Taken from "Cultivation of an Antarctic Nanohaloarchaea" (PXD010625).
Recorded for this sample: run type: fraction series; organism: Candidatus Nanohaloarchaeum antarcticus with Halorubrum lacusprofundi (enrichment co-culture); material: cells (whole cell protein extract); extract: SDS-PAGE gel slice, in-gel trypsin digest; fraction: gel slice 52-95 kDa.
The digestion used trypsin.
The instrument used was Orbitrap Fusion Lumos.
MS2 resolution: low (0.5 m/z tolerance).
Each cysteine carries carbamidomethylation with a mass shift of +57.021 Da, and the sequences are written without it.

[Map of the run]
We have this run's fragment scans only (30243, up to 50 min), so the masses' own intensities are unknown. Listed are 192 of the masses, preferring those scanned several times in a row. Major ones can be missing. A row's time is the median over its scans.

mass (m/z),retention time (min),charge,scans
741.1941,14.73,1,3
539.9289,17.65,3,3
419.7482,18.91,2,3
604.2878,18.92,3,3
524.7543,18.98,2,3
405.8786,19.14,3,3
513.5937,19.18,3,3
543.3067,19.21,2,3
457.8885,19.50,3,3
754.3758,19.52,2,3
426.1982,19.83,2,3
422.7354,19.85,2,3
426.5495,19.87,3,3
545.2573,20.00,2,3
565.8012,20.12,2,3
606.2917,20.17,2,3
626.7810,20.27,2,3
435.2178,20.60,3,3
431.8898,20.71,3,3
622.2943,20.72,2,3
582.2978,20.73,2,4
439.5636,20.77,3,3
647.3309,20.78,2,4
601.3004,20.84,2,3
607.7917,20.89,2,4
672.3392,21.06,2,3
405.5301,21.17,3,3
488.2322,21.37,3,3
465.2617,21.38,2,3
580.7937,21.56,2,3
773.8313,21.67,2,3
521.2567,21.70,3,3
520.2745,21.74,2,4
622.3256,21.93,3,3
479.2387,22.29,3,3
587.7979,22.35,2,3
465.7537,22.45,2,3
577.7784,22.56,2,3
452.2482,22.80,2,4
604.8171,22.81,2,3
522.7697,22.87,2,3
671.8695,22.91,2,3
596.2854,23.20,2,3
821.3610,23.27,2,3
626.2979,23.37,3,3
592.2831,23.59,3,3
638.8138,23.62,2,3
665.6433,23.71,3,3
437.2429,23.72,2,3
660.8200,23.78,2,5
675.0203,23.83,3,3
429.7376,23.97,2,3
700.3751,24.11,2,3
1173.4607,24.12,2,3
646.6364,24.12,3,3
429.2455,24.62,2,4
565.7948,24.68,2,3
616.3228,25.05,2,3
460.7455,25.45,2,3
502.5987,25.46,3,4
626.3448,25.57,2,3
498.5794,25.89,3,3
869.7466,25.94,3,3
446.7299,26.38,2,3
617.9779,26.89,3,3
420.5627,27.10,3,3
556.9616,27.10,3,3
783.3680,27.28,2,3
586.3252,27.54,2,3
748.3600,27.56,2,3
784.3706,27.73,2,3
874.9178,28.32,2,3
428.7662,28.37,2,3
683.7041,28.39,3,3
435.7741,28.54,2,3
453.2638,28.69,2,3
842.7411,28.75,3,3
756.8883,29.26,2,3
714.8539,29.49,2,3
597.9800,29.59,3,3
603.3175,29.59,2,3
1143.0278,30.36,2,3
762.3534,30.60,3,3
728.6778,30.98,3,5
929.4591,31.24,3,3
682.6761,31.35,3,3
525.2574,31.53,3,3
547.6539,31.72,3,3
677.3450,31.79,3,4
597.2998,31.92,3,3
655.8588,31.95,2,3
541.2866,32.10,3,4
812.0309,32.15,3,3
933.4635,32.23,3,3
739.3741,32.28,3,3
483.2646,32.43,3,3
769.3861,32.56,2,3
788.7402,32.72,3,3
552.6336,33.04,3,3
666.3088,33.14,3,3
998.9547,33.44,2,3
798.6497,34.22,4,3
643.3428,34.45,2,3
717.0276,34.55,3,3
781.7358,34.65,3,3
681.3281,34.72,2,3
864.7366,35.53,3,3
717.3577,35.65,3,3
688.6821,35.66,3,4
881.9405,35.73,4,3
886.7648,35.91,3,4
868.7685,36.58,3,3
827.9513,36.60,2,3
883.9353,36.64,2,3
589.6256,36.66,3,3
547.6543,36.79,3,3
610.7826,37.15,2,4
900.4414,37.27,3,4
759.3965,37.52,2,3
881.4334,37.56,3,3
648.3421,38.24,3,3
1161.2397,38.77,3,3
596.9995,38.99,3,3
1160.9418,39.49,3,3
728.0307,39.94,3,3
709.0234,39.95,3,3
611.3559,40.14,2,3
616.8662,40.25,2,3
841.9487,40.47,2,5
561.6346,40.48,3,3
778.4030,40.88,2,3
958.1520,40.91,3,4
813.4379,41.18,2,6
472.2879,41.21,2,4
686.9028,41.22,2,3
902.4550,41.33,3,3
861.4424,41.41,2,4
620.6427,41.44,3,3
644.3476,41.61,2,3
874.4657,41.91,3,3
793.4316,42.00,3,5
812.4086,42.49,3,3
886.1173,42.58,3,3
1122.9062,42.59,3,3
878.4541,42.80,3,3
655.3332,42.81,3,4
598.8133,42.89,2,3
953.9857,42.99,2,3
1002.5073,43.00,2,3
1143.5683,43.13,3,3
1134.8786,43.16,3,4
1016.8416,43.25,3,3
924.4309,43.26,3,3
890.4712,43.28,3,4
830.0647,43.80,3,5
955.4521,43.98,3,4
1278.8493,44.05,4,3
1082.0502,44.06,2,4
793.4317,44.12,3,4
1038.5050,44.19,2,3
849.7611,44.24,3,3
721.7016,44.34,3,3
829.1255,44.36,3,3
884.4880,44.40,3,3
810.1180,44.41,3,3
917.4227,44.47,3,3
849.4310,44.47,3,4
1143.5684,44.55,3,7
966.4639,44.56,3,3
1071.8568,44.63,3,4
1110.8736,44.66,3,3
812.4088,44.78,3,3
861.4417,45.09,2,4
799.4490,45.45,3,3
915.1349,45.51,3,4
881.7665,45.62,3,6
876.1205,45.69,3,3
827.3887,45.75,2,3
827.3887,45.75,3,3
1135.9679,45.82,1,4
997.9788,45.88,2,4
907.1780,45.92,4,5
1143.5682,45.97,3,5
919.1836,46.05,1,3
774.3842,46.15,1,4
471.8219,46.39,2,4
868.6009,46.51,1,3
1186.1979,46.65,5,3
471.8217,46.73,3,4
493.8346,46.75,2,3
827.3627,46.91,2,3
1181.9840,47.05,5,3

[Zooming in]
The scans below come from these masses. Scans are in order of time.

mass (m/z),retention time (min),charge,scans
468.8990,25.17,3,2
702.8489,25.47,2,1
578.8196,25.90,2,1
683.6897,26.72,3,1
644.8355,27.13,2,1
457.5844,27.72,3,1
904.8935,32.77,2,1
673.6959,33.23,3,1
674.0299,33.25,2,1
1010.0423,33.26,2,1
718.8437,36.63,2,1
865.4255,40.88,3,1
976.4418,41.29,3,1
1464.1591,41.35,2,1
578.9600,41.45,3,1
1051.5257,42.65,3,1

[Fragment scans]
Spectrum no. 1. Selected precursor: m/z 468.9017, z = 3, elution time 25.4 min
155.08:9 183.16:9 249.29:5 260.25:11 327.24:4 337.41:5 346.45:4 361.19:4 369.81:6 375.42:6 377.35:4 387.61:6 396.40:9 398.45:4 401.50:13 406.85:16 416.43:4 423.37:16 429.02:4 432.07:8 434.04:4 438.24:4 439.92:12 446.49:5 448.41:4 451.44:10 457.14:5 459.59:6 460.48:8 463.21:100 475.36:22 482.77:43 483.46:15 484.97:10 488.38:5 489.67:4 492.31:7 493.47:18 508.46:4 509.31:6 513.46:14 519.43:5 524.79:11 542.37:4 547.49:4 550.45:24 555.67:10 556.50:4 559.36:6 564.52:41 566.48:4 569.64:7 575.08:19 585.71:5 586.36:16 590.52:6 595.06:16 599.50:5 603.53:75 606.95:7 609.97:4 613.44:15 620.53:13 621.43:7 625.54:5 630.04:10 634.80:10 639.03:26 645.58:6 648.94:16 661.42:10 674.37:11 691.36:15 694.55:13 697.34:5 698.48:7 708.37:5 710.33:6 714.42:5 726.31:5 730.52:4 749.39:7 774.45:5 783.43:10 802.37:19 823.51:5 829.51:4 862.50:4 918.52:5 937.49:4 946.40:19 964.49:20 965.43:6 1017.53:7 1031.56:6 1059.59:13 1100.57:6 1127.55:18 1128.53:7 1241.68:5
Peak assignments:
183.16 b2-NH3
260.25 y2
401.50 b7-H2O(2+)
423.37 y3
463.21 precursor-H2O(3+)
482.77 b8-H2O(2+)
493.47 y7(2+)
564.52 b9-H2O(2+)
575.08 y8(2+)
586.36 y4
603.53 y9(2+)
630.04 b10(2+) or y10-H2O(2+)
639.03 y10(2+)
691.36 b6
714.42 y5
829.51 y6
964.49 b8-H2O
965.43 b8-H2O isotope
1127.55 b9-H2O
Suggested sequence: QAGYRDQYYIK
P(correct): 99%

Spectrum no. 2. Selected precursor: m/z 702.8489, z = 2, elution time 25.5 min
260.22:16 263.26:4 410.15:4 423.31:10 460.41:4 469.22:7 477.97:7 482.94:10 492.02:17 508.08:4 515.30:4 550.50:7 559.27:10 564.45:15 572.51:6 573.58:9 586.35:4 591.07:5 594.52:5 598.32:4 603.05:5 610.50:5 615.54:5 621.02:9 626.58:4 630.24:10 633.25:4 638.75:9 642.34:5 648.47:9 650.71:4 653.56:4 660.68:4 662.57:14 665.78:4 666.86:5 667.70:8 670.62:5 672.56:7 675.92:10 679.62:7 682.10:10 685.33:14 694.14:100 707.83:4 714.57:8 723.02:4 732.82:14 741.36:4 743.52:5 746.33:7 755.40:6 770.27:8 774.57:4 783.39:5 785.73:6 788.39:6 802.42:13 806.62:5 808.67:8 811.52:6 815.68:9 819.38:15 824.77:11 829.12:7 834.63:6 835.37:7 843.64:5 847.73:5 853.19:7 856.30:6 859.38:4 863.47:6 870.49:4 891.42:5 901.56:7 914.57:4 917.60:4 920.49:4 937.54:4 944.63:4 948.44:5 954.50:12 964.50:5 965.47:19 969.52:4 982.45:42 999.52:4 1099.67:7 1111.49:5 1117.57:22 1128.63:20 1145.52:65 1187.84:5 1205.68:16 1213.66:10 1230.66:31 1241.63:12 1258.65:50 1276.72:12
The same neutral mass as scan 1, at another charge and at about the same time. The peaks in common include scan 1's y2, y3, y4 and y10(2+).
Peak assignments:
260.22 y2
423.31 y3
559.27 b5-NH3
586.35 y4
638.75 y10(2+)
694.14 precursor-H2O(2+)
802.42 b7-NH3
811.52 y6-H2O
819.38 b7
954.50 a8
964.50 b8-H2O
965.47 b8-NH3
982.45 b8
1117.57 a9
1145.52 b9
1205.68 y9
1230.66 a10
1241.63 b10-NH3
1258.65 b10
1276.72 y10
Suggested sequence: QAGYRDQYYIK
P(correct): 99%

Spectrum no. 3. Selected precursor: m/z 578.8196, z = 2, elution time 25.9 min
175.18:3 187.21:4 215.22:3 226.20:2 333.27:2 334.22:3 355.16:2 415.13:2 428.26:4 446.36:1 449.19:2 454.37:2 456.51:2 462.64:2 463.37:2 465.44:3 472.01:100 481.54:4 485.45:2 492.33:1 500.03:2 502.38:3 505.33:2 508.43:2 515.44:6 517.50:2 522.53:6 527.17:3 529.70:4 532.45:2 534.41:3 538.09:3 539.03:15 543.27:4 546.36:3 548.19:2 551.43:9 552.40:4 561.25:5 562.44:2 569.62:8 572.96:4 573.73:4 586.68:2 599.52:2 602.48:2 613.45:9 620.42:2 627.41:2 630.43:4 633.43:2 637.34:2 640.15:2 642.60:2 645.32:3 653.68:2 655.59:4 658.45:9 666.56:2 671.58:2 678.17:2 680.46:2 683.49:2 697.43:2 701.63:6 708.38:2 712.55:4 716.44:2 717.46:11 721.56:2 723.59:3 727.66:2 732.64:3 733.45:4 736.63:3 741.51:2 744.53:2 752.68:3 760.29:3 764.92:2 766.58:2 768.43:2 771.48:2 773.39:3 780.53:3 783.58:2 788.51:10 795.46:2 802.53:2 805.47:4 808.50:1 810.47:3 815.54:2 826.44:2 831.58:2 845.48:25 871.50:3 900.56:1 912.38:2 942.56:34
Peak assignments:
175.18 y1
187.21 a2
215.22 b2
472.01 y9(2+)
515.44 y4
613.45 y5-NH3
630.43 y5
717.46 y6
771.48 y7-NH3
788.51 y7
845.48 y8
942.56 y9
Suggested sequence: LTPGASDQVIR
P(correct): 99%

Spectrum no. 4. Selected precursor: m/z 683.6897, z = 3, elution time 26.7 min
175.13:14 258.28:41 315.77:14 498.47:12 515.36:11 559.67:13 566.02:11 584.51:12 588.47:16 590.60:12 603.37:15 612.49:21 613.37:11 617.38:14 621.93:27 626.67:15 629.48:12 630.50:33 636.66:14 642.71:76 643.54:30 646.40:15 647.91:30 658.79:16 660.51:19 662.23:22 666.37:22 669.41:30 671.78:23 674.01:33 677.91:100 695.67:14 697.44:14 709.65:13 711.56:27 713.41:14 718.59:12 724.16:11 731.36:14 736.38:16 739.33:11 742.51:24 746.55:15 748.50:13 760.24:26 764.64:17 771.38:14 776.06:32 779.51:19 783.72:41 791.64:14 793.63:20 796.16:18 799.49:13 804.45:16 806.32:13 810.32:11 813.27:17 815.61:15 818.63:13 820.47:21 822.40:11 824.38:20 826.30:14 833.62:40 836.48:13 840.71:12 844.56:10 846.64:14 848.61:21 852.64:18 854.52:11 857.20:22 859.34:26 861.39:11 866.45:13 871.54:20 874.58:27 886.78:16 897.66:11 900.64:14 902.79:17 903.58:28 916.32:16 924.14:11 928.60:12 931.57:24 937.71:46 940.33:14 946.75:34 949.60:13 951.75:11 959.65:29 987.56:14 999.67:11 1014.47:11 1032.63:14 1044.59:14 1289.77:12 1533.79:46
Peak assignments:
175.13 y1
258.28 y4(2+)
315.77 y5(2+)
515.36 y4
559.67 y9(2+)
612.49 b5 or y5-H2O
630.50 y5
669.41 y11(2+)
711.56 b6
742.51 y6-NH3
776.06 y13(2+)
833.62 y14(2+)
871.54 y7-NH3
874.58 b7
928.60 b16-H2O(2+)
931.57 b8
937.71 b16(2+)
1032.63 b9
1289.77 b11
1533.79 b13
Suggested sequence: LLRDNVYGTQEEDALRR as its M+1 isotope
P(correct): 99%

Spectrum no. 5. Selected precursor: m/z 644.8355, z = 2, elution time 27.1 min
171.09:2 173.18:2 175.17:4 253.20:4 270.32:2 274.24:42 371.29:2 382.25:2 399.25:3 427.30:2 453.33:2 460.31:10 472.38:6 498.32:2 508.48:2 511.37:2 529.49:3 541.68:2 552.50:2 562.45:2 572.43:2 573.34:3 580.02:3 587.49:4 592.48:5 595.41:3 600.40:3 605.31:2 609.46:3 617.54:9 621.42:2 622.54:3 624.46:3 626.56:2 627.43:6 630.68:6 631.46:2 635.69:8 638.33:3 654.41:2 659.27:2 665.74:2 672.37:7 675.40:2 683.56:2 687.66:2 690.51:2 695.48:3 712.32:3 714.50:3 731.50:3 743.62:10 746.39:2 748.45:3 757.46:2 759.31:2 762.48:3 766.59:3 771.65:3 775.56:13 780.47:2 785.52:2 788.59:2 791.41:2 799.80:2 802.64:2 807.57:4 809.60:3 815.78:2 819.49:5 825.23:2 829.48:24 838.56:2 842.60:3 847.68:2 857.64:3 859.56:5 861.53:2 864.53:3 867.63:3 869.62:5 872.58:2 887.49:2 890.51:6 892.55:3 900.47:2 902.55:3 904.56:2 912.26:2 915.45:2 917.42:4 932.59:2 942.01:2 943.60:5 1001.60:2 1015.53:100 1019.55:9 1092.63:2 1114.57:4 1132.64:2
Peak assignments:
175.17 y1
253.20 b2-NH3
274.24 y2
382.25 b3-NH3
399.25 b3
453.33 b4-NH3
460.31 y4
600.40 b5-NH3
617.54 b5
635.69 precursor-H2O(2+)
654.41 y6-H2O
672.37 y6
714.50 b6
819.49 y7
829.48 b7
890.51 y8
900.47 b8
1001.60 y9-H2O
1015.53 b9
1019.55 y9
1114.57 b10
Suggested sequence: LREAFPDADVR
P(correct): 99%

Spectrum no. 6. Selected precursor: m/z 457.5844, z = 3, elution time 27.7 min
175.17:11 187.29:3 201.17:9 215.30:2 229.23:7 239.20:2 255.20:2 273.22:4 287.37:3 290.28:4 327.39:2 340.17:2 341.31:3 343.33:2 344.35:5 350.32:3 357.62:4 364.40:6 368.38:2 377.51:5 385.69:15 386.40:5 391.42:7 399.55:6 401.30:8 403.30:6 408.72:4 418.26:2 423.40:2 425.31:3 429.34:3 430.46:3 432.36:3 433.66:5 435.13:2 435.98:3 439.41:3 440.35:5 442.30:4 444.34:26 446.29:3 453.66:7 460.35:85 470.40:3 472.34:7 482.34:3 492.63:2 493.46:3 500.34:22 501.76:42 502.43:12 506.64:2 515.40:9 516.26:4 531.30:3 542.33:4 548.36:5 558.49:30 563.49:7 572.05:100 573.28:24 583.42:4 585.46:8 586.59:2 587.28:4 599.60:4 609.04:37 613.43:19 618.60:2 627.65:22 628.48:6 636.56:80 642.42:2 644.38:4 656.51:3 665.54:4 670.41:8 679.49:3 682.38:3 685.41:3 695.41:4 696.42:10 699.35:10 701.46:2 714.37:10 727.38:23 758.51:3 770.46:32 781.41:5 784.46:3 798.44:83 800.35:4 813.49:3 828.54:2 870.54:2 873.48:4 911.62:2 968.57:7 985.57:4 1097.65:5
Peak assignments:
175.17 y1
201.17 a2
229.23 b2
290.28 y2
403.30 y3
442.30 y4-H2O
460.35 y4
515.40 y9(2+)
572.05 y10(2+)
613.43 b5
636.56 y11(2+)
644.38 y6
727.38 b6
758.51 y7
798.44 b7
873.48 y8
911.62 b8
968.57 b9
Suggested sequence: VEIRDNAIGLDR
P(correct): 99%

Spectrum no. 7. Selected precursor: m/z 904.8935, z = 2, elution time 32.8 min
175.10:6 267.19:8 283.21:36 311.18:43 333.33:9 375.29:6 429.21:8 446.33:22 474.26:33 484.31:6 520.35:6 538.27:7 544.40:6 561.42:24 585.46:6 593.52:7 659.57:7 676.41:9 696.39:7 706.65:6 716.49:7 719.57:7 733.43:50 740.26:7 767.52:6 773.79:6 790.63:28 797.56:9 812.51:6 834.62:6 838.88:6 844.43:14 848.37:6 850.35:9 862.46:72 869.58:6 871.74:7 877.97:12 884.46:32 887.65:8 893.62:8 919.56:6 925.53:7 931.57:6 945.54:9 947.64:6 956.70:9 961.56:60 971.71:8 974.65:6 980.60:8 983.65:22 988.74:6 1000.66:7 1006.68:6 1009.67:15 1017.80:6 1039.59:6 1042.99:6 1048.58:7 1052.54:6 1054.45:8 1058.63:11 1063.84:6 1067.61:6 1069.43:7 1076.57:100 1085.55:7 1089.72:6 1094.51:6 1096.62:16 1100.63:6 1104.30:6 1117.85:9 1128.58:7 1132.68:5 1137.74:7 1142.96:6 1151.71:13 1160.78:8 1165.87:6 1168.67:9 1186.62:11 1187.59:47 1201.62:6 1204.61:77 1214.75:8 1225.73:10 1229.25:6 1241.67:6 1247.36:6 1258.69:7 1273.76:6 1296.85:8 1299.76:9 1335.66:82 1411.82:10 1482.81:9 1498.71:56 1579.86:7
Peak assignments:
175.10 y1
283.21 a2
311.18 b2
333.33 y3
429.21 y4-NH3
446.33 y4
474.26 b3
544.40 y5-NH3
561.42 y5
676.41 y6
733.43 y7
844.43 y8-H2O
848.37 b6
862.46 y8
919.56 a7
961.56 y9
1048.58 a8
1058.63 y10-H2O or b8-H2O
1076.57 y10
1186.62 y11-H2O
1187.59 y11-NH3
1204.61 y11
1335.66 y12
1498.71 y13
Suggested sequence: FYYMQDVEGDDIASR
P(correct): 99%

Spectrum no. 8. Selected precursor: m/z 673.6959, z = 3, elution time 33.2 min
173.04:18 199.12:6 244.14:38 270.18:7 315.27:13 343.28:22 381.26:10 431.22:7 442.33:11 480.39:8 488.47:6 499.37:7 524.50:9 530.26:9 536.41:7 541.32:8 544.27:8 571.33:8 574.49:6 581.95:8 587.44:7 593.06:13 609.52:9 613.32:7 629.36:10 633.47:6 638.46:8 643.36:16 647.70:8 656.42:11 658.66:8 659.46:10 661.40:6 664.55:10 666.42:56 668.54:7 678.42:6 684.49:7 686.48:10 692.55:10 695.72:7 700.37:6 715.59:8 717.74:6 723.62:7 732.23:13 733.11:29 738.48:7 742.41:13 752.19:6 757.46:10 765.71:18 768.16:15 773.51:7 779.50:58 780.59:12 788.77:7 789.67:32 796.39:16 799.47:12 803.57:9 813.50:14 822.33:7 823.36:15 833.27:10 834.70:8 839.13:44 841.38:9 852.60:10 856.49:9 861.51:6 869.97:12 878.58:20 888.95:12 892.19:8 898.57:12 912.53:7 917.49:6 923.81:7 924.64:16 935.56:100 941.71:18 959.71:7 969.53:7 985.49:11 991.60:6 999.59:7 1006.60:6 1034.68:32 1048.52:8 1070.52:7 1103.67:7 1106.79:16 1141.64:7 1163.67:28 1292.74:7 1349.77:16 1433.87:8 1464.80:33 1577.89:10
Peak assignments:
173.04 b2
244.14 b3 or y2
315.27 a4
343.28 b4
381.26 y3
442.33 b5
480.39 y4
571.33 b12(2+)
593.06 y17(3+)
609.52 y5
666.42 y6
668.54 b14-H2O(2+)
733.11 y14(2+)
779.50 y7
780.59 y7 isotope
789.67 y15(2+)
839.13 y16(2+)
856.49 b9
861.51 y8-NH3
878.58 y8
888.95 y17(2+) or b18(2+)
917.49 y9-H2O
935.56 y9
959.71 y19(2+)
985.49 b10
1034.68 y10
1141.64 b12
1163.67 y11
1292.74 y12
1349.77 y13
1464.80 y14
1577.89 y15
Suggested sequence: TAAVVIDGEEVGVIGEVHPK
P(correct): 99%

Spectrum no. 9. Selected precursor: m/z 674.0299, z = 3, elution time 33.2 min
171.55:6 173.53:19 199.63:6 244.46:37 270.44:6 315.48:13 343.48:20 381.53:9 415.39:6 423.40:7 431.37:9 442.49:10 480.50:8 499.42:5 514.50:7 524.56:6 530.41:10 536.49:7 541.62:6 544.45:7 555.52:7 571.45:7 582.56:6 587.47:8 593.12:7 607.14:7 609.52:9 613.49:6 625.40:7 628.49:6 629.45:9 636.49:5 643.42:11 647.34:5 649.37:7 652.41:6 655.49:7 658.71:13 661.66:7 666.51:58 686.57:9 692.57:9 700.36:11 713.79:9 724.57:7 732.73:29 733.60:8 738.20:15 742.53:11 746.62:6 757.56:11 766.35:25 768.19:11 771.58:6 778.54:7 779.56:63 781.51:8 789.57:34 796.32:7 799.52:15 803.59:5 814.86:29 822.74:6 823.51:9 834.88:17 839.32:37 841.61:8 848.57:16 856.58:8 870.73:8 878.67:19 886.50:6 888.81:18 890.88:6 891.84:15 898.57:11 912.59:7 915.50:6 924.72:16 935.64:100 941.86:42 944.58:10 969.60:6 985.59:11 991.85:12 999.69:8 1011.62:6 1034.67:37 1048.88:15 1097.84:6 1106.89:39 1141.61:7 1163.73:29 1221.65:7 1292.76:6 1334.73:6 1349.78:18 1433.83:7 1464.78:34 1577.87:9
Peak assignments:
244.46 y2
343.48 b4
381.53 y3
442.49 b5
480.50 y4
555.52 b6
571.45 b12(2+)
582.56 y11(2+)
609.52 y5
649.37 y6-NH3
652.41 b7-H2O
666.51 y6
779.56 y7
789.57 y15(2+)
839.32 y16(2+)
856.58 b9
878.67 y8
888.81 y17(2+) or b18(2+)
935.64 y9
985.59 b10
1034.67 y10
1141.61 b12
1163.73 y11
1292.76 y12
1349.78 y13
1464.78 y14
1577.87 y15
Suggested sequence: TAAVVIDGEEVGVIGEVHPK as its M+1 isotope
P(correct): 99%

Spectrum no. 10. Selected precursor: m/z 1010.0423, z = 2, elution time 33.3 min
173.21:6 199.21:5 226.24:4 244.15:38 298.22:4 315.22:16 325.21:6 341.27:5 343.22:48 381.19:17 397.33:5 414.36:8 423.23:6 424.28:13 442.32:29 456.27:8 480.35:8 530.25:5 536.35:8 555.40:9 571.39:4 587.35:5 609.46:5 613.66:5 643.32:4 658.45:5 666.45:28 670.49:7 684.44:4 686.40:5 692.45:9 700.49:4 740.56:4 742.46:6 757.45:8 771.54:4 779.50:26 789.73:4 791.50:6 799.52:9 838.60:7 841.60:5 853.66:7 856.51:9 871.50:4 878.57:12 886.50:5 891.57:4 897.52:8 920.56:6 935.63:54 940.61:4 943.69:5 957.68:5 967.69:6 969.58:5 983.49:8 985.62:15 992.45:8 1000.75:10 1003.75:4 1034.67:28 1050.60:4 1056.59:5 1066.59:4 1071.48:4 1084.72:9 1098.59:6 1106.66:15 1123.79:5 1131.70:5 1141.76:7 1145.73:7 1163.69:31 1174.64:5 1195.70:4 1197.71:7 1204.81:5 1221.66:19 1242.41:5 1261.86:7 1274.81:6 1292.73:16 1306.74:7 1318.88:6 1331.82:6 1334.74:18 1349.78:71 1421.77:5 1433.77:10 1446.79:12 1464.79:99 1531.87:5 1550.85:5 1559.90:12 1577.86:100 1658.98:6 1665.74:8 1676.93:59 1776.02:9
Same neutral mass as scan 8, in a different charge state and at about the same time. Shared peaks include scan 8's y8, y9, y10, y11, y12, y13, y14 and y15.
Peak assignments:
173.21 b2
244.15 b3 or y2
315.22 a4
325.21 b4-H2O
343.22 b4
381.19 y3
414.36 a5
424.28 b5-H2O
442.32 b5
480.35 y4
555.40 b6
609.46 y5
666.45 y6
670.49 b7
779.50 y7
838.60 b9-H2O
856.51 b9
878.57 y8
935.63 y9
985.62 b10
1034.67 y10
1056.59 a11
1066.59 b11-H2O
1084.72 b11
1141.76 b12
1145.73 y11-H2O
1163.69 y11
1274.81 y12-H2O
1292.73 y12
1331.82 y13-H2O
1349.78 y13
1446.79 y14-H2O
1464.79 y14
1559.90 y15-H2O
1577.86 y15
1658.98 y16-H2O
1676.93 y16
1776.02 y17
Suggested sequence: TAAVVIDGEEVGVIGEVHPK
P(correct): 99%

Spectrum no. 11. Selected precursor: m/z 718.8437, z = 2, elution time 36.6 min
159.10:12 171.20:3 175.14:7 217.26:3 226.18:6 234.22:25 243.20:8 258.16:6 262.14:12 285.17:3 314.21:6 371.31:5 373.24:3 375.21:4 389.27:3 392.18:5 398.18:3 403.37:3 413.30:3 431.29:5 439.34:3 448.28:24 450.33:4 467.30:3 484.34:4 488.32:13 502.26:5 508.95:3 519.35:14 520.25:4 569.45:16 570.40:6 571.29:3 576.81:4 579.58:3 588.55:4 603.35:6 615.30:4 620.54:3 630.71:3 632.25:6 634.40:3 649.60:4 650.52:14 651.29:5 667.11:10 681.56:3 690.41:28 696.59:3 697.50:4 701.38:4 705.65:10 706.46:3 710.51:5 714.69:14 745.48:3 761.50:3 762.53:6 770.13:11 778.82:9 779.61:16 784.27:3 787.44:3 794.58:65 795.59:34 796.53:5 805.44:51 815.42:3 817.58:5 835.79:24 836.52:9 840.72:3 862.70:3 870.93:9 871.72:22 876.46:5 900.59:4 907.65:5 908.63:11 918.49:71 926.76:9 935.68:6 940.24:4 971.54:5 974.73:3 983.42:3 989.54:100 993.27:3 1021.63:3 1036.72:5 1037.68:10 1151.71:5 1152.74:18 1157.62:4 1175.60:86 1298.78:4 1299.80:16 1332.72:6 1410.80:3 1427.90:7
Peak assignments: -
Suggested sequence: not identified

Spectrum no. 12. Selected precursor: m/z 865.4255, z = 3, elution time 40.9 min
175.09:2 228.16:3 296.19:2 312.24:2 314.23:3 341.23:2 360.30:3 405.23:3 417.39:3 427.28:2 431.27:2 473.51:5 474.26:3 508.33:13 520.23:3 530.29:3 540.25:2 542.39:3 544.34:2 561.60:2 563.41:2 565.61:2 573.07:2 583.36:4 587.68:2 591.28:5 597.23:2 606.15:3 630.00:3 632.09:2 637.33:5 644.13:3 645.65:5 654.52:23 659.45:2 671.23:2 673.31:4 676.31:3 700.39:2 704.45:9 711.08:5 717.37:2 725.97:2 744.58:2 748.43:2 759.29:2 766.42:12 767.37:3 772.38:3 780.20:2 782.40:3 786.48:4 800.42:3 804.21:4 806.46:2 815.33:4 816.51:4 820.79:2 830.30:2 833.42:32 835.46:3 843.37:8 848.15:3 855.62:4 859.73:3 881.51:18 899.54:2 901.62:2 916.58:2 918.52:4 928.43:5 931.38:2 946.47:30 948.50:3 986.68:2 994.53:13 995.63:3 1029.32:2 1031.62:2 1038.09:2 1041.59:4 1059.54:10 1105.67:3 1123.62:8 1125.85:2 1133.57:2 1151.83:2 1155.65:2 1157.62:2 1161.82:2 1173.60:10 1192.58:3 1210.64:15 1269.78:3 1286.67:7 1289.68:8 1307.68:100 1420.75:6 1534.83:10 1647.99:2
Peak assignments:
312.24 y2
405.23 b3
508.33 y4
520.23 b4
591.28 b5
637.33 y5
654.52 y11(2+)
676.31 a6
704.45 b6
711.08 y12(2+)
748.43 y6-H2O
766.42 y6
767.37 y6 isotope
800.42 b14(2+)
833.42 b7
881.51 y7
918.52 a8
928.43 b8-H2O
946.47 b8
994.53 y8
995.63 y8 isotope
1041.59 b9-H2O
1059.54 b9
1105.67 y9-H2O
1123.62 y9
1155.65 b10-H2O
1173.60 b10
1192.58 y10-H2O
1210.64 y10
1286.67 b11
1289.68 y11-H2O
1307.68 y11
1420.75 y12
1534.83 y13
Suggested sequence: CPFDAIEIINLPSELDEEPVHR as its M+1 isotope
P(correct): 90%
Could also be: PCFDAIEIINLPSELDEEPVHR as its M+1 isotope (5%)
The order of two neighbouring residues is in doubt.

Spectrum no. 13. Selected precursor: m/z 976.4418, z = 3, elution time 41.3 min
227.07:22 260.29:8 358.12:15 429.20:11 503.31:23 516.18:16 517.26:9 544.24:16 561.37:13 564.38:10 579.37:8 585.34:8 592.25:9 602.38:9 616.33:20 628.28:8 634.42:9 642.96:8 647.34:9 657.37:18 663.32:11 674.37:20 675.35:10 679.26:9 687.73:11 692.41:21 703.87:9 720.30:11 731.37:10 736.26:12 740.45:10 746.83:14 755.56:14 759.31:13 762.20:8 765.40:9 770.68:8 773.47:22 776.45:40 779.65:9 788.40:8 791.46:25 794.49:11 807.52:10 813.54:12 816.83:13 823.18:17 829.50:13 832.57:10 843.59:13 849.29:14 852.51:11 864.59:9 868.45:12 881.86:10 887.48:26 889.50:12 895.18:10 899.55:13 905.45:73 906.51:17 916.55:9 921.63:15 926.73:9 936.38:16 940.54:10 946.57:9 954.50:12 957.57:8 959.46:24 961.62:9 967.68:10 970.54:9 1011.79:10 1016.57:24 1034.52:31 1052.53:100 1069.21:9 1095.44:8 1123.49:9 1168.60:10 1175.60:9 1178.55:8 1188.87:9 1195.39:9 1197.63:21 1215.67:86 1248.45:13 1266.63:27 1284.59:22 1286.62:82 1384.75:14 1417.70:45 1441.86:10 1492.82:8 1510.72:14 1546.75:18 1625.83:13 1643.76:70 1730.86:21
Peak assignments:
260.29 y2
503.31 y4
579.37 b5
616.33 y5
642.96 b12(2+)
674.37 b6-H2O
692.41 b6
746.83 b14-H2O(2+)
773.47 b7-H2O
776.45 y6
791.46 b7
887.48 y7-H2O
905.45 y7
959.46 b9-H2O
970.54 precursor-H2O(3+)
1011.79 y17(2+) or b18(2+)
1034.52 b10
1052.53 y8
1069.21 y18(2+)
1197.63 b11
1215.67 y9
1266.63 b12-H2O
1284.59 b12
1286.62 y10
1417.70 y11
1510.72 b14
1546.75 y12
1643.76 y13
1730.86 y14
Suggested sequence: QGYETLVDAGYSPEMAYFECLNELK
P(correct): 99%

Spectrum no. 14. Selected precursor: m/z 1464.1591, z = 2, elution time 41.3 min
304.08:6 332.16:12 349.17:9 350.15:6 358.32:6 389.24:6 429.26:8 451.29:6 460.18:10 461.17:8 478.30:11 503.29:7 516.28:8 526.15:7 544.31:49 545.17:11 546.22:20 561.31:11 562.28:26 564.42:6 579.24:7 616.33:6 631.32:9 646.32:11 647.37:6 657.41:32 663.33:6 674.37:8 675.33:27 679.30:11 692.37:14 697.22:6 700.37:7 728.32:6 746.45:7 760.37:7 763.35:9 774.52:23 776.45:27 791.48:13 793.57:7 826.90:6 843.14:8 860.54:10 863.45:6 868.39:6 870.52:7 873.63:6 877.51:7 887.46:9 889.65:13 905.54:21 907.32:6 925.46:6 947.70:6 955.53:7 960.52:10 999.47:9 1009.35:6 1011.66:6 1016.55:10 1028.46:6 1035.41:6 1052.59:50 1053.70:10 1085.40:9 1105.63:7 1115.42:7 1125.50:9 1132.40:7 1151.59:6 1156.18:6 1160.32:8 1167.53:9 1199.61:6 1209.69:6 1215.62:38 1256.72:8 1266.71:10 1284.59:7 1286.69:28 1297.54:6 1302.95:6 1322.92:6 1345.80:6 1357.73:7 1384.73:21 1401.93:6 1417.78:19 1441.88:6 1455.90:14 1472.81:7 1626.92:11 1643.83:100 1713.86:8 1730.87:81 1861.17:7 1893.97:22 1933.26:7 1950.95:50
The same neutral mass as scan 13, at another charge and at about the same time. Shared peaks include that scan's y6, y7, y8, y9, y10, y11, y13 and y14.
Peak assignments:
332.16 b3-NH3
349.17 b3
389.24 y3
460.18 b4-H2O
478.30 b4
503.29 y4
561.31 b5-H2O
562.28 b5-NH3
579.24 b5
616.33 y5
674.37 b6-H2O
675.33 b6-NH3
692.37 b6
774.52 b7-NH3
776.45 y6
791.48 b7
887.46 y7-H2O
905.54 y7
947.70 y15(2+)
960.52 b9-NH3
1011.66 y17(2+)
1016.55 b10-H2O
1052.59 y8
1053.70 y8 isotope
1215.62 y9
1266.71 b12-H2O
1284.59 b12
1286.69 y10
1417.78 y11
1643.83 y13
1713.86 y14-NH3
1730.87 y14
1893.97 y15
1950.95 y16
Suggested sequence: QGYETLVDAGYSPEMAYFECLNELK
P(correct): 99%

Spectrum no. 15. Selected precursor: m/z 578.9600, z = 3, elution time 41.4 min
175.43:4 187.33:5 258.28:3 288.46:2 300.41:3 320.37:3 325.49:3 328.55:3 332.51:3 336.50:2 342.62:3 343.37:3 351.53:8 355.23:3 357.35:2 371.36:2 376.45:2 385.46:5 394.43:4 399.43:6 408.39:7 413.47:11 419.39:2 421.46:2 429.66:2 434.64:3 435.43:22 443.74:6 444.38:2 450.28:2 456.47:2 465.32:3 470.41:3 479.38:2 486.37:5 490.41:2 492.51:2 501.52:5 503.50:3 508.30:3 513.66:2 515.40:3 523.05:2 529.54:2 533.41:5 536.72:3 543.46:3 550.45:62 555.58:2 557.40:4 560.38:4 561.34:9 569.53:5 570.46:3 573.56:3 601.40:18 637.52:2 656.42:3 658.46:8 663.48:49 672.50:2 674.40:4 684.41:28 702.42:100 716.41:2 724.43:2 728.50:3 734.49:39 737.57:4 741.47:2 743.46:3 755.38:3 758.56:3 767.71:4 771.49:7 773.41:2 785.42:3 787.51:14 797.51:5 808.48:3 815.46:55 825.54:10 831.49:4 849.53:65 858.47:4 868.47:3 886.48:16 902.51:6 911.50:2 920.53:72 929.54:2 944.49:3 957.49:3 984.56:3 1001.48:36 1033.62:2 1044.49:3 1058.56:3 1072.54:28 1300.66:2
Peak assignments:
371.36 b3
435.43 y3
443.74 b8(2+)
486.37 b4
550.45 y4
601.40 b5
663.48 y5
684.41 b6-H2O
702.42 b6
734.49 y6
787.51 a7
815.46 b7
849.53 y7
886.48 b8
920.53 y8
1001.48 b9
1033.62 y9
1072.54 b10
1300.66 b12
Suggested sequence: DRVDDTIADAIDFLR
P(correct): 99%

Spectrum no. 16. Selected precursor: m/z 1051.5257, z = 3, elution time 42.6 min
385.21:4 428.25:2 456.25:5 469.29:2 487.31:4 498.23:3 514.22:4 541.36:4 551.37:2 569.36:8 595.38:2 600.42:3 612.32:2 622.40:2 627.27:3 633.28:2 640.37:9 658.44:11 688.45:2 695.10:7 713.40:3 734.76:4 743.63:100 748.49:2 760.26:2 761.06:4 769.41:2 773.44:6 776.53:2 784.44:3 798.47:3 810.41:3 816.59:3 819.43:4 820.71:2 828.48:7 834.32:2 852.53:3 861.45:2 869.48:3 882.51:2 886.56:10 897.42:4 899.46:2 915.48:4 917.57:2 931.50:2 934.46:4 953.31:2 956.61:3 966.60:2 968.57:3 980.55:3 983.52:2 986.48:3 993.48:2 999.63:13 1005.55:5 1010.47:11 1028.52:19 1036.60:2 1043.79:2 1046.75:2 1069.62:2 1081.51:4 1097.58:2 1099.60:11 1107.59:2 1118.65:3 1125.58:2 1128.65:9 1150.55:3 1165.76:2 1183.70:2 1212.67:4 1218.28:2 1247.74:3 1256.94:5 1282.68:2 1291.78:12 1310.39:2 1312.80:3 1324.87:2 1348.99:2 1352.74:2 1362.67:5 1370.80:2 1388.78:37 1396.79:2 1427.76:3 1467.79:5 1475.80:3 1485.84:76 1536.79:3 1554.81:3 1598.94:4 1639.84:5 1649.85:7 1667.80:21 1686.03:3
Peak assignments:
456.25 b5
551.37 b6-H2O
569.36 b6
622.40 b7-H2O
640.37 b7
658.44 y5
743.63 y12(2+)
773.44 y6
852.53 b9
869.48 y7-NH3
886.56 y7
931.50 b18(2+)
980.55 b10
999.63 y8
1128.65 y9
1291.78 y10
1352.74 b13
1370.80 y11-H2O
1388.78 y11
1485.84 y12
1554.81 b15
1598.94 y13
1649.85 b16-H2O
1667.80 b16
1686.03 y14
Suggested sequence: APSAELAPDQKDEDSLPPYEILDQILER
P(correct): 99%

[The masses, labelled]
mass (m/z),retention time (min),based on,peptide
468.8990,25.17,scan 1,QAGYRDQYYIK
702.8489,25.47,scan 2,QAGYRDQYYIK
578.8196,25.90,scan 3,LTPGASDQVIR
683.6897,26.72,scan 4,LLRDNVYGTQEEDALRR as its M+1 isotope
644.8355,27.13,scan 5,LREAFPDADVR
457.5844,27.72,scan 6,VEIRDNAIGLDR
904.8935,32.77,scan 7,FYYMQDVEGDDIASR
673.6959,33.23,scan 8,TAAVVIDGEEVGVIGEVHPK
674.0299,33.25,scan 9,TAAVVIDGEEVGVIGEVHPK as its M+1 isotope
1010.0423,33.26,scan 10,TAAVVIDGEEVGVIGEVHPK
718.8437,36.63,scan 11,unknown
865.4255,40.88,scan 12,CPFDAIEIINLPSELDEEPVHR as its M+1 isotope
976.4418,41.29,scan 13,QGYETLVDAGYSPEMAYFECLNELK
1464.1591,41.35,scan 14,QGYETLVDAGYSPEMAYFECLNELK
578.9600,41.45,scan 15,DRVDDTIADAIDFLR
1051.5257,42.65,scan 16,APSAELAPDQKDEDSLPPYEILDQILER